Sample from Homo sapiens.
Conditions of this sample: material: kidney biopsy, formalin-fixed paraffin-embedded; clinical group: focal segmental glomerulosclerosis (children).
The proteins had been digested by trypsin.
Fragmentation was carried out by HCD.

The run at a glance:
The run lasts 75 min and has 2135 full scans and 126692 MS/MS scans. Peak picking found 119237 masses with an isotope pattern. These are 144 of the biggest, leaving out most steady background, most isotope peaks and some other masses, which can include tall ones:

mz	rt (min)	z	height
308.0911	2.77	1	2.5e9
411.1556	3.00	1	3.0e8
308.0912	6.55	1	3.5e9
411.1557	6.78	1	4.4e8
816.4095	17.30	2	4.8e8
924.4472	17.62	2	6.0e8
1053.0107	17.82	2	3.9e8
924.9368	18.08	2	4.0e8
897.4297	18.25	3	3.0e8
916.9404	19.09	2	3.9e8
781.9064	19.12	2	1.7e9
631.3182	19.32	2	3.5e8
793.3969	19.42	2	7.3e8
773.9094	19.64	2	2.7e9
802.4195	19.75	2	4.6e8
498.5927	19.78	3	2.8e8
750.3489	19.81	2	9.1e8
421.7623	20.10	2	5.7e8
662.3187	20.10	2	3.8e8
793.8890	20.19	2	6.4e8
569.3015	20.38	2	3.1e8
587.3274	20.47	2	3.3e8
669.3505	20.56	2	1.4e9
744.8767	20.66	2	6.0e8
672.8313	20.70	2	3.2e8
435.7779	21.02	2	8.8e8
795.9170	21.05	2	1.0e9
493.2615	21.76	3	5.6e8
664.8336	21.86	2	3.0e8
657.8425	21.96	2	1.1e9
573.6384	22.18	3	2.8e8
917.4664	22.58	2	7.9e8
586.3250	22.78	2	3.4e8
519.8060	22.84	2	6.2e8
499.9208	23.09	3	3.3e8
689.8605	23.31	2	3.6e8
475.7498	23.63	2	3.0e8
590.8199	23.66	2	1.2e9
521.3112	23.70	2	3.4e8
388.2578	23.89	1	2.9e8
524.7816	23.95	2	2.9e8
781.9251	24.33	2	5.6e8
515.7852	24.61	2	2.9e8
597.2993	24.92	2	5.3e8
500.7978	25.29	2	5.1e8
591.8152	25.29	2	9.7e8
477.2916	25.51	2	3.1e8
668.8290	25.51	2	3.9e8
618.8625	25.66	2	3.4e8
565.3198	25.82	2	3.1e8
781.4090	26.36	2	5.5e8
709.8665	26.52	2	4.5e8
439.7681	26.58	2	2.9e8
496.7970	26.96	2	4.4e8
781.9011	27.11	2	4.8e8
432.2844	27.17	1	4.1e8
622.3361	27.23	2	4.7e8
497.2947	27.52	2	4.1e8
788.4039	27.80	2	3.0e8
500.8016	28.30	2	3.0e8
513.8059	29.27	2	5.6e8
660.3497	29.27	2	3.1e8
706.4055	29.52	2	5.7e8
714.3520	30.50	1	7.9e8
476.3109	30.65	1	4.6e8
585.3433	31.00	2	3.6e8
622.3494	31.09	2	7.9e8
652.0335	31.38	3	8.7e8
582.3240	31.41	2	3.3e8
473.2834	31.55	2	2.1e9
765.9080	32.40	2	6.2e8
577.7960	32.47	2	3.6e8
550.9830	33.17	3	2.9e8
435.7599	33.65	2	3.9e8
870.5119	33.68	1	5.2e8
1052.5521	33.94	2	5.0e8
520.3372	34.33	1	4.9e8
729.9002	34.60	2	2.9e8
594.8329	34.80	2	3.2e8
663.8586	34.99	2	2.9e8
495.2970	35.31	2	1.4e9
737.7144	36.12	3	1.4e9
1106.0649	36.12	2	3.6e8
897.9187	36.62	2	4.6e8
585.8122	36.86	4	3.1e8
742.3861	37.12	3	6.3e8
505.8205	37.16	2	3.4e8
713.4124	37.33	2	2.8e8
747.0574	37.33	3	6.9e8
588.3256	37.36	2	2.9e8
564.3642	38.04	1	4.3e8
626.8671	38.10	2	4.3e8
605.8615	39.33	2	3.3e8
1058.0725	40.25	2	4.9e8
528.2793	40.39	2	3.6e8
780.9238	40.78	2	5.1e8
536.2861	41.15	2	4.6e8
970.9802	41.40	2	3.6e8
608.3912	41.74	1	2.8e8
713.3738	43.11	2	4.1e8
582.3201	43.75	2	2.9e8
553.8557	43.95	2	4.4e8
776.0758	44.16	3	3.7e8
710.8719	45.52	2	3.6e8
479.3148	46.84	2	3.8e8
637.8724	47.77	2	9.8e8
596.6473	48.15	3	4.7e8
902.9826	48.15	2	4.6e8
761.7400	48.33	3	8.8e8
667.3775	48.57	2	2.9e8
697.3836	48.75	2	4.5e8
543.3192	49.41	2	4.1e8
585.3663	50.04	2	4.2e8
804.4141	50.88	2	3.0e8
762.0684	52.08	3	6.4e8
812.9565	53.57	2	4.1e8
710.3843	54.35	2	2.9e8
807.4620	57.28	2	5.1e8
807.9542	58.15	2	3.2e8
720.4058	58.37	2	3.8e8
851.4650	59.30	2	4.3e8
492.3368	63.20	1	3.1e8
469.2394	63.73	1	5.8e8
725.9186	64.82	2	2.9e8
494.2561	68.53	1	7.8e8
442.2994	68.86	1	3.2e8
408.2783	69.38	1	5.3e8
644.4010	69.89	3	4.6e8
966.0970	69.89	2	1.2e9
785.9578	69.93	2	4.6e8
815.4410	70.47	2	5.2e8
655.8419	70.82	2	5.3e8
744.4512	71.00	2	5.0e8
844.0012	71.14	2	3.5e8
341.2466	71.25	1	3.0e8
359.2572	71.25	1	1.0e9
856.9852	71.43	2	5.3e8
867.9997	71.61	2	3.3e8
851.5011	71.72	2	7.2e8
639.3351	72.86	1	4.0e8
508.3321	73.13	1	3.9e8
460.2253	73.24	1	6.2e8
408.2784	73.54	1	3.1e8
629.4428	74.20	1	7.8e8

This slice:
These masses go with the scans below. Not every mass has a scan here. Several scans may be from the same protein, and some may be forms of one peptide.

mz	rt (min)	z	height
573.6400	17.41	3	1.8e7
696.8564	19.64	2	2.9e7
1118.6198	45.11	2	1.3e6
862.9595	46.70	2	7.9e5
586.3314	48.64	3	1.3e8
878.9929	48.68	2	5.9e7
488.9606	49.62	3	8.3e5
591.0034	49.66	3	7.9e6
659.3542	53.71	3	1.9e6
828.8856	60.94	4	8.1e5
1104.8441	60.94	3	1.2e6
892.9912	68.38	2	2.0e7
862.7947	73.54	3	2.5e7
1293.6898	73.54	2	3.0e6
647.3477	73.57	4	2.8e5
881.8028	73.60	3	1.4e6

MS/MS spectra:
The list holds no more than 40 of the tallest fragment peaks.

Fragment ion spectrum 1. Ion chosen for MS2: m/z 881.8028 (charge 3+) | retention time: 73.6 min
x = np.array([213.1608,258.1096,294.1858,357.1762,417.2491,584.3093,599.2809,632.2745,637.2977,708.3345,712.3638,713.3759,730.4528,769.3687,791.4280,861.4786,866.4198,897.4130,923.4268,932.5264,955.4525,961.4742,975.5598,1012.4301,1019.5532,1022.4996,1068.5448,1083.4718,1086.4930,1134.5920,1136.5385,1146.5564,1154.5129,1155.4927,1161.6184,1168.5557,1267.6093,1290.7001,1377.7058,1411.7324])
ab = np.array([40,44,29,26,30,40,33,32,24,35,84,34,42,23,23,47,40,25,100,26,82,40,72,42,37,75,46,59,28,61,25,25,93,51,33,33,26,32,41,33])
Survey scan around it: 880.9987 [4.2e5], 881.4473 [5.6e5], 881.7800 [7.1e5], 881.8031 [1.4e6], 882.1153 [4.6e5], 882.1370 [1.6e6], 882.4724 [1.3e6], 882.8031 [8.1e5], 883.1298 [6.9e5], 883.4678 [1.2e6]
Assignment: (+57.02)-AEVQNLGGELVVSGVDSAMSLIQAAK, 70%; else none of these, 30%
Protein: Catenin alpha-1 (CTNNA1, P35221), if the peptide is right
Peak identities: b2 (258.1096), b3 (357.1762), y4 (417.2491), b5 (599.2809), b6 (712.3638), y7 (730.4528), b7 (769.3687), y8 (861.4786), y9 (932.5264), b9 (955.4525), y10 (1019.5532), b10 (1068.5448), y11 (1134.5920), y14 (1377.7058)

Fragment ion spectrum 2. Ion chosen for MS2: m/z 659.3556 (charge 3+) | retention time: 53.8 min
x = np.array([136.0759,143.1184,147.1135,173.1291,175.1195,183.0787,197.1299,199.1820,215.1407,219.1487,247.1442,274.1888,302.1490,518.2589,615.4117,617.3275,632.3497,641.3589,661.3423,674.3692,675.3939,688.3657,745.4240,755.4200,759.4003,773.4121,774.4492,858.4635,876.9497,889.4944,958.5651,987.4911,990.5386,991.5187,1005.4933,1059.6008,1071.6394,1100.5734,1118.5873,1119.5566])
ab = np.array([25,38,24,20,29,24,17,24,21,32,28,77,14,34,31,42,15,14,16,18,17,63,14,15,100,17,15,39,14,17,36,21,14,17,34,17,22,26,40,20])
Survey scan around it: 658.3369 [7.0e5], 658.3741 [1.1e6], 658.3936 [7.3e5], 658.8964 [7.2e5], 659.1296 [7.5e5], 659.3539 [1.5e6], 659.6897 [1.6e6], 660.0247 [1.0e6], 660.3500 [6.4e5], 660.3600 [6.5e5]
Assignment: ESQFLK(+14.02)EELVAAVEDVR, 40%; else E(+14.02)SQFLKEELVAAVEDVR, 15%; else ESQFLKEE(+14.02)LVAAVEDVR, 15%; else ESQFLKE(+14.02)ELVAAVEDVR, 15%; else none of these, 15%
Too few site-determining ions to place the modification firmly.
Protein: Catenin alpha-1 (CTNNA1, P35221)
Peak identities for the leading candidate: y1 (175.1195), y2 (274.1888), y4 (518.2589), y5 (617.3275), y6 (688.3657), y7 (759.4003), y8 (858.4635), b8-H2O (987.4911), b8 (1005.4933), b9 (1118.5873)

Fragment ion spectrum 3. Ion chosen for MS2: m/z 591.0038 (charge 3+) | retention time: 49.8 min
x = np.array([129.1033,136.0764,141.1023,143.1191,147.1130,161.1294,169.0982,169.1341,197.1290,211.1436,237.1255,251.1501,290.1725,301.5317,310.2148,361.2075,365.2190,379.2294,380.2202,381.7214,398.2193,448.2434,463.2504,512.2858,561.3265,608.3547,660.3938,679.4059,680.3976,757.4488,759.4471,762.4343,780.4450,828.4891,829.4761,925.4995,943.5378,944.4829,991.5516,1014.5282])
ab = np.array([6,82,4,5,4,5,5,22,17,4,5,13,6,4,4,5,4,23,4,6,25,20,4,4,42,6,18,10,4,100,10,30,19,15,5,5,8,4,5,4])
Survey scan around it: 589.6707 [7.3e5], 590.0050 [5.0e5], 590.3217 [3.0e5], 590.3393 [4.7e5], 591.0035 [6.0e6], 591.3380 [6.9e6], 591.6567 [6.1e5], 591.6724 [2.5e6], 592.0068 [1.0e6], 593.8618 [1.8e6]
Assignment: IHFPLATYAPVISAE(+14.02)K, 55%; else IHFPLATYAPVISAEK(+14.02), 35%
Too few site-determining ions to place the modification firmly.
Protein: Tubulin alpha-1A chain (TUBA1A, Q71U36) (or a close relative)
Peak identities for the leading candidate: y1-H2O (129.1033), imm(Y) (136.0764), int. AP-CO (141.1023), y1 (147.1130), int. AP (169.0982), int. PV-CO (169.1341), int. PV (197.1290), int. PL (211.1436), b2 (251.1501), y2 (290.1725), int. PVI (310.2148), y3 (361.2075), y7 2+ (379.2294), b7-H2O 2+ (381.7214), b3 (398.2193), y4 (448.2434), b8-H2O 2+ (463.2504), y5 (561.3265), b5 (608.3547), y6 (660.3938), b6 (679.4059), y7 (757.4488), b7-H2O (762.4343), b7 (780.4450), y8 (828.4891), b8-H2O (925.4995), y9 (991.5516), b9 (1014.5282)

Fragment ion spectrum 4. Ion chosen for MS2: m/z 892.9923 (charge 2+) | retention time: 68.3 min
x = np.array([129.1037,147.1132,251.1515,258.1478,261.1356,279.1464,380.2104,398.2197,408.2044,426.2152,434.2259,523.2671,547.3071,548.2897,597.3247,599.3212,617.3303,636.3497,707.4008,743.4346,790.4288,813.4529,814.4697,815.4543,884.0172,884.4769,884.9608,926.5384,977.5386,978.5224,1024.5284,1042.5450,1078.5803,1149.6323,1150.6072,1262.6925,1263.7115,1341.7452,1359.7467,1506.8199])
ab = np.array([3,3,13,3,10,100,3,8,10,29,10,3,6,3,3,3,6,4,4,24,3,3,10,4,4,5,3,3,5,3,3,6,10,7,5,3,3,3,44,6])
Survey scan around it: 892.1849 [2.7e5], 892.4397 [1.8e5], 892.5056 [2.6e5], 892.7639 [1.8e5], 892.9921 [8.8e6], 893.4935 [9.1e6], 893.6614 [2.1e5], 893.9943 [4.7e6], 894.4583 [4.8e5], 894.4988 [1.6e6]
Assignment: (+27.99)-IHFPLATYAPVISAEK, 80%; else none of these, 20%
Protein: Tubulin alpha-1A chain (TUBA1A, Q71U36) (or a close relative), if the peptide is right
Peak identities: y1-H2O (129.1037), y1 (147.1132), a2 (251.1515), y2-H2O (258.1478), b2-H2O (261.1356), b2 (279.1464), a3 (398.2197), b3-H2O (408.2044), b3 (426.2152), y4 (434.2259), b4 (523.2671), y5 (547.3071), int. PVISAE (597.3247), int. PLATYA (617.3303), b5 (636.3497), b6 (707.4008), y7 (743.4346), b7-H2O (790.4288), y15-H2O 2+ (813.4529), y8 (814.4697), precursor-NH3 2+ (884.4769), y9 (977.5386), b9-H2O (1024.5284), b9 (1042.5450), y10 (1078.5803), y11 (1149.6323), y12 (1262.6925), y13-H2O (1341.7452), y13 (1359.7467), y14 (1506.8199)

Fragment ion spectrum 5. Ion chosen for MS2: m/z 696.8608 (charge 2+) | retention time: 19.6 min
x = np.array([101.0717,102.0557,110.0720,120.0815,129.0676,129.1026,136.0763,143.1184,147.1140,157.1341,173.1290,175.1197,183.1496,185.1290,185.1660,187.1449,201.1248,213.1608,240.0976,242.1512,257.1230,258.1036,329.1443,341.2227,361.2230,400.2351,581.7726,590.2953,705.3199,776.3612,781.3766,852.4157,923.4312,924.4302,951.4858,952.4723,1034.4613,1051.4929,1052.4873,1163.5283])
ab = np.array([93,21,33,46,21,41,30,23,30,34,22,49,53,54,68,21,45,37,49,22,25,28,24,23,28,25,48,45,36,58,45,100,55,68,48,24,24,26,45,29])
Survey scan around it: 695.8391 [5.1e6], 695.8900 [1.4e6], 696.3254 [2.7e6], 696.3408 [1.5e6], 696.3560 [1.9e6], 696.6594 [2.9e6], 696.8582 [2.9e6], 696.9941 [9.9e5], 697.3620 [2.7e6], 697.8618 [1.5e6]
Assignment: VLQQFADNDVSR isolated at M+1, 90%
Protein: Peroxisomal multifunctional enzyme type 2 (HSD17B4, P51659)
Peak identities: imm(Q) (101.0717), imm(F) (120.0815), y1 (175.1197), a2 (185.1660), b2 (213.1608), b3 (341.2227), y3 (361.2230), y10-NH3 2+ (581.7726), y5 (590.2953), y6 (705.3199), y7 (776.3612), y8 (923.4312), y8 M+1 (924.4302), y9-NH3 (1034.4613), y9 (1051.4929), y9 M+1 (1052.4873)

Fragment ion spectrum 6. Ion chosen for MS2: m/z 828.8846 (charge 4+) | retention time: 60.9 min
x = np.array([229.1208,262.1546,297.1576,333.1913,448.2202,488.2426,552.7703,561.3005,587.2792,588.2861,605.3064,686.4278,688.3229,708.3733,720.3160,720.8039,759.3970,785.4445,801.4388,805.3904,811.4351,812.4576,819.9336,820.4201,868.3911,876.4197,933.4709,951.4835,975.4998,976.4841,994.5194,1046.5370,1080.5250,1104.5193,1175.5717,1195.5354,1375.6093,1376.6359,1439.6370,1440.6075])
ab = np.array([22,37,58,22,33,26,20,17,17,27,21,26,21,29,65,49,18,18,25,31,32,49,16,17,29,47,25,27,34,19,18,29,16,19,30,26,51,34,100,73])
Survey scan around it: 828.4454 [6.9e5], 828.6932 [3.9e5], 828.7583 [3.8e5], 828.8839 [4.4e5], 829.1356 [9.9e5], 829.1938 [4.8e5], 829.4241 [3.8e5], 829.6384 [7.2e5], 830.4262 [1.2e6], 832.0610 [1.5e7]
Assignment: FTEQVEAAVEALSSDPAQPM(+15.99)DENEFIDASR, 90%
Protein: Catenin alpha-1 (CTNNA1, P35221)
Peak identities: y2 (262.1546), int. PAQ (297.1576), y3 (333.1913), y4 (448.2202), y5 (561.3005), y6 (708.3733), y12 2+ (720.3160), y15 2+ (868.3911), b8 (876.4197), b11 (1175.5717), y10 (1195.5354), y12 (1439.6370)

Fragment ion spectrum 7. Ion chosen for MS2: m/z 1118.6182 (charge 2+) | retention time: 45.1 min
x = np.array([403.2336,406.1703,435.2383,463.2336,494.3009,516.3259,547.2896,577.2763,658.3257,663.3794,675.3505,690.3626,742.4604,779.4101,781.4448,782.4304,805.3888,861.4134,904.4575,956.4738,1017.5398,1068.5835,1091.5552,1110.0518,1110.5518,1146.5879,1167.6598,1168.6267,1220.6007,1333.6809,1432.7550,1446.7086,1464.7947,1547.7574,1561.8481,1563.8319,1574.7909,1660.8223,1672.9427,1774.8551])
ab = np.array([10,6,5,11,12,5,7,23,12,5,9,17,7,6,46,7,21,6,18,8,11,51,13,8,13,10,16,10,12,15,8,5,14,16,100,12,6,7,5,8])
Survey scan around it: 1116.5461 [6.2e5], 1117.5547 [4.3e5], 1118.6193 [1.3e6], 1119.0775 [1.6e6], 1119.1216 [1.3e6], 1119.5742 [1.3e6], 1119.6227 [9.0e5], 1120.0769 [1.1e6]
Assignment: VGINYQPPTVVPGGDLAK(+27.99)VQR, 35%; else none of these, 65%
Protein: Tubulin alpha-1A chain (TUBA1A, Q71U36) (or a close relative), if the peptide is right
Peak identities: int. NYQ (406.1703), int. PPTVV (494.3009), b5 (547.2896), b6-NH3 (658.3257), b6 (675.3505), y6 (742.4604), y15 2+ (781.4448), y10 (1068.5835), y11 (1167.6598), b11 (1168.6267), y14 (1464.7947), y15 (1561.8481)

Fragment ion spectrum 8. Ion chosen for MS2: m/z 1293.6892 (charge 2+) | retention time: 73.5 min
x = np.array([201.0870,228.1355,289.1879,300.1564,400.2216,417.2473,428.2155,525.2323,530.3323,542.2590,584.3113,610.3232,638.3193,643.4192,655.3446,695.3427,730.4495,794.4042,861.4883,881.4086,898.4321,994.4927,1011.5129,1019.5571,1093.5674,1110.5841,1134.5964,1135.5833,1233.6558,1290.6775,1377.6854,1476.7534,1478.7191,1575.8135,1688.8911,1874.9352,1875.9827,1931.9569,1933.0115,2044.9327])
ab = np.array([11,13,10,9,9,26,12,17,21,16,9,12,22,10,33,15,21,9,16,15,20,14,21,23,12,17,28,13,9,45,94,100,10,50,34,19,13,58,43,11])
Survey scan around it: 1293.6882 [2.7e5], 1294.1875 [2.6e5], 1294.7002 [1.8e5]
Assignment: AEVQNLGGELVVSGVDSAMSLIQAAK, 99%
Protein: Catenin alpha-1 (CTNNA1, P35221)
Peak identities: b2 (201.0870), int. VQ (228.1355), y3 (289.1879), b3 (300.1564), y4-NH3 (400.2216), y4 (417.2473), b4 (428.2155), b5-NH3 (525.2323), y5 (530.3323), b5 (542.2590), b6-NH3 (638.3193), y6 (643.4192), b6 (655.3446), b7-NH3 (695.3427), y7 (730.4495), y8 (861.4883), b9-NH3 (881.4086), b9 (898.4321), b10-NH3 (994.4927), b10 (1011.5129), y10 (1019.5571), b11-NH3 (1093.5674), b11 (1110.5841), y11 (1134.5964), y23-NH3 2+ (1135.5833), y12 (1233.6558), y13 (1290.6775)

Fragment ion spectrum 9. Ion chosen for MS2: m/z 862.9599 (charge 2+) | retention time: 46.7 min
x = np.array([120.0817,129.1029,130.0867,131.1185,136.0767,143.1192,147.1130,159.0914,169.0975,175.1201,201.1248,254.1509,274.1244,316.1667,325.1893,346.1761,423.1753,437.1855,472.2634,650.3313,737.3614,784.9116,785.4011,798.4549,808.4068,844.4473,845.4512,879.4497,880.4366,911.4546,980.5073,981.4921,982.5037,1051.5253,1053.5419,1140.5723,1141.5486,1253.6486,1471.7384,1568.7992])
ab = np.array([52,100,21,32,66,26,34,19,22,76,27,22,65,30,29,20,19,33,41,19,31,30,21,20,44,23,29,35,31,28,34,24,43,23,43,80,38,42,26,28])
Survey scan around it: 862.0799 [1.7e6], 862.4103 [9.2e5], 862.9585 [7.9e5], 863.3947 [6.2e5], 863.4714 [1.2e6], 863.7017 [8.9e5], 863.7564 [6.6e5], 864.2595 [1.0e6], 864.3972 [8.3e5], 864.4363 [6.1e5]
Assignment: (+57.02)-VPAFLSAAEVEEHLR, 80%; else none of these, 20%
Protein: Ketimine reductase mu-crystallin (CRYM, Q14894), if the peptide is right
Peak identities: imm(F) (120.0817), a1 (129.1029), int. PA (169.0975), y1 (175.1201), int. LS (201.1248), b2 (254.1509), int. PAF (316.1667), b3 (325.1893), b4 (472.2634), y14 2+ (784.9116), y7 (911.4546), y8 (982.5037), y9 (1053.5419), y10 (1140.5723), y11 (1253.6486), y14 (1568.7992)

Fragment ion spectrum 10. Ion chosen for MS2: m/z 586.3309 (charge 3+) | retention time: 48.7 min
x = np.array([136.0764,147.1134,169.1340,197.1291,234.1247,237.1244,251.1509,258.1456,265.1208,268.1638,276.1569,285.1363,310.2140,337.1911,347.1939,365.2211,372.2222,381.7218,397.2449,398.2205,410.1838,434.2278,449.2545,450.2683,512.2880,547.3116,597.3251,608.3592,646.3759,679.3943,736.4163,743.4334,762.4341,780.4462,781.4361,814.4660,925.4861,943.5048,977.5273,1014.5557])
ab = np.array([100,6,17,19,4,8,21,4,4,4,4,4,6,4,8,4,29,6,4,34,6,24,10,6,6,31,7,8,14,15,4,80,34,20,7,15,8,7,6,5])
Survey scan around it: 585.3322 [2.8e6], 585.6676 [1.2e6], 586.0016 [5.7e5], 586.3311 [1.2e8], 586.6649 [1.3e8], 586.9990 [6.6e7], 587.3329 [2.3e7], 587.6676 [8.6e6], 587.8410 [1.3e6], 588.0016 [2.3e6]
Assignment: IHFPLATYAPVISAEK, 99%
Protein: Tubulin alpha-1A chain (TUBA1A, Q71U36) (or a close relative)
Peak identities: imm(Y) (136.0764), y1 (147.1134), int. PV-CO (169.1340), int. PV (197.1291), int. TY-CO (237.1244), b2 (251.1509), y2-H2O (258.1456), int. TY (265.1208), y2 (276.1569), int. HF (285.1363), int. PVI (310.2140), y3 (347.1939), y7 2+ (372.2222), b7-H2O 2+ (381.7218), int. PVIS (397.2449), b3 (398.2205), y4 (434.2278), y5 (547.3116), int. PVISAE (597.3251), b5 (608.3592), y6 (646.3759), b6 (679.3943), y7 (743.4334), b7-H2O (762.4341), b7 (780.4462), y8 (814.4660), b8-H2O (925.4861), b8 (943.5048), y9 (977.5273), b9 (1014.5557)

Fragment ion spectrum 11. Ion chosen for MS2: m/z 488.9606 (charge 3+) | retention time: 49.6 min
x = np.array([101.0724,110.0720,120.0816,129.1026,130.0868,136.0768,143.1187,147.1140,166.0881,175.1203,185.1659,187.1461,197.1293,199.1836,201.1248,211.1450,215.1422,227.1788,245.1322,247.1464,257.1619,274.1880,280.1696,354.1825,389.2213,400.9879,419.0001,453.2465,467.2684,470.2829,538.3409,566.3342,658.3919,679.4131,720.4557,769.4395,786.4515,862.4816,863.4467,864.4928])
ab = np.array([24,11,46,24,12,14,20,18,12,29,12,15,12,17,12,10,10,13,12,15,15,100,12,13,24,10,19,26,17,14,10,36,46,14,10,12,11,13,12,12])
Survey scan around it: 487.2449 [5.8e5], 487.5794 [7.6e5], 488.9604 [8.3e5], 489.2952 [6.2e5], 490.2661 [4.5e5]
Assignment: VPQQILQGLVDVR, 99%
Protein: Monoacylglycerol lipase ABHD6 (ABHD6, Q9BV23)
Peak identities: imm(Q) (101.0724), y1 (175.1203), b2 (197.1293), int. IL-CO (199.1836), int. IL (227.1788), y2-NH3 (257.1619), y2 (274.1880), y3 (389.2213), b4 (453.2465), y4-H2O (470.2829), a5 (538.3409), b5 (566.3342), y6 (658.3919), b6 (679.4131), y7 (786.4515), b8 (864.4928)

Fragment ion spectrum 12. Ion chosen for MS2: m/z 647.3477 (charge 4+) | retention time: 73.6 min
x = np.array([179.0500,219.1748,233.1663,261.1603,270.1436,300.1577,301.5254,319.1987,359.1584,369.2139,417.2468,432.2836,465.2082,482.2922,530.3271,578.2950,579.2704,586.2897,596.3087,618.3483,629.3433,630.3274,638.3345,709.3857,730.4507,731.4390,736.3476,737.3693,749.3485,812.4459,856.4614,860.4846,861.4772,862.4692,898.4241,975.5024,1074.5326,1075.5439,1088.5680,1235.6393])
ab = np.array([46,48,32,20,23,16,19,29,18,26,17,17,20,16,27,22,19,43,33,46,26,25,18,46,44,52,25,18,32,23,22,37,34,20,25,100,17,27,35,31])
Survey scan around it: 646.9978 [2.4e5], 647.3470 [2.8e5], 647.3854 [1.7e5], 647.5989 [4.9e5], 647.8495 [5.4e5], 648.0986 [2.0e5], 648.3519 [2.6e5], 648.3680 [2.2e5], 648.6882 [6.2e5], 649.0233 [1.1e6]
The same neutral mass as scan 8, at another charge and at about the same time. Shared peaks include that scan's b3, b9, y4, y5, y7 and y8.
Assignment: AEVQNLGGELVVSGVDSAMSLIQAAK, 60%; else none of these, 40%
Protein: Catenin alpha-1 (CTNNA1, P35221), if the peptide is right
Peak identities: b3 (300.1577), y4 (417.2468), y5 (530.3271), y7 (730.4507), y8 (861.4772), b9 (898.4241)

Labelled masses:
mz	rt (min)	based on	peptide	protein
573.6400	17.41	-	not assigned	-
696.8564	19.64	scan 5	VLQQFADNDVSR isolated at M+1	HSD17B4
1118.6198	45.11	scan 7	VGINYQPPTVVPGGDLAK(+27.99)VQR (only a guess)	TUBA1A (or a close relative), if the peptide is right
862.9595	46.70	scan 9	(+57.02)-VPAFLSAAEVEEHLR (uncertain)	CRYM, if the peptide is right
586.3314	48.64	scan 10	IHFPLATYAPVISAEK	TUBA1A (or a close relative)
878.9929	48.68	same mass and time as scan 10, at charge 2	IHFPLATYAPVISAEK	TUBA1A (or a close relative)
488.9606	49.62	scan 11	VPQQILQGLVDVR	ABHD6
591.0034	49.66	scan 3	IHFPLATYAPVISAE(+14.02)K (site uncertain)	TUBA1A (or a close relative)
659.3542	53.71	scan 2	ESQFLK(+14.02)EELVAAVEDVR (site uncertain)	CTNNA1
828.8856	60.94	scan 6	FTEQVEAAVEALSSDPAQPM(+15.99)DENEFIDASR	CTNNA1
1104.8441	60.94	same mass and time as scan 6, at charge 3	FTEQVEAAVEALSSDPAQPM(+15.99)DENEFIDASR	CTNNA1
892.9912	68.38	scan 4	(+27.99)-IHFPLATYAPVISAEK (uncertain)	TUBA1A (or a close relative), if the peptide is right
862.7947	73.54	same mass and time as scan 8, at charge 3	AEVQNLGGELVVSGVDSAMSLIQAAK	CTNNA1
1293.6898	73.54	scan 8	AEVQNLGGELVVSGVDSAMSLIQAAK	CTNNA1
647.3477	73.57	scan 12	AEVQNLGGELVVSGVDSAMSLIQAAK (uncertain)	CTNNA1, if the peptide is right
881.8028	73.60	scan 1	(+57.02)-AEVQNLGGELVVSGVDSAMSLIQAAK (uncertain)	CTNNA1, if the peptide is right

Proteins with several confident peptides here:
- Scans 2, 6 and 8: 3 peptides of Catenin alpha-1 (CTNNA1, P35221). These scans cover residues 82-98, 587-616 and 798-823 of its 906 residues. Scans 1 and 12 may belong here too.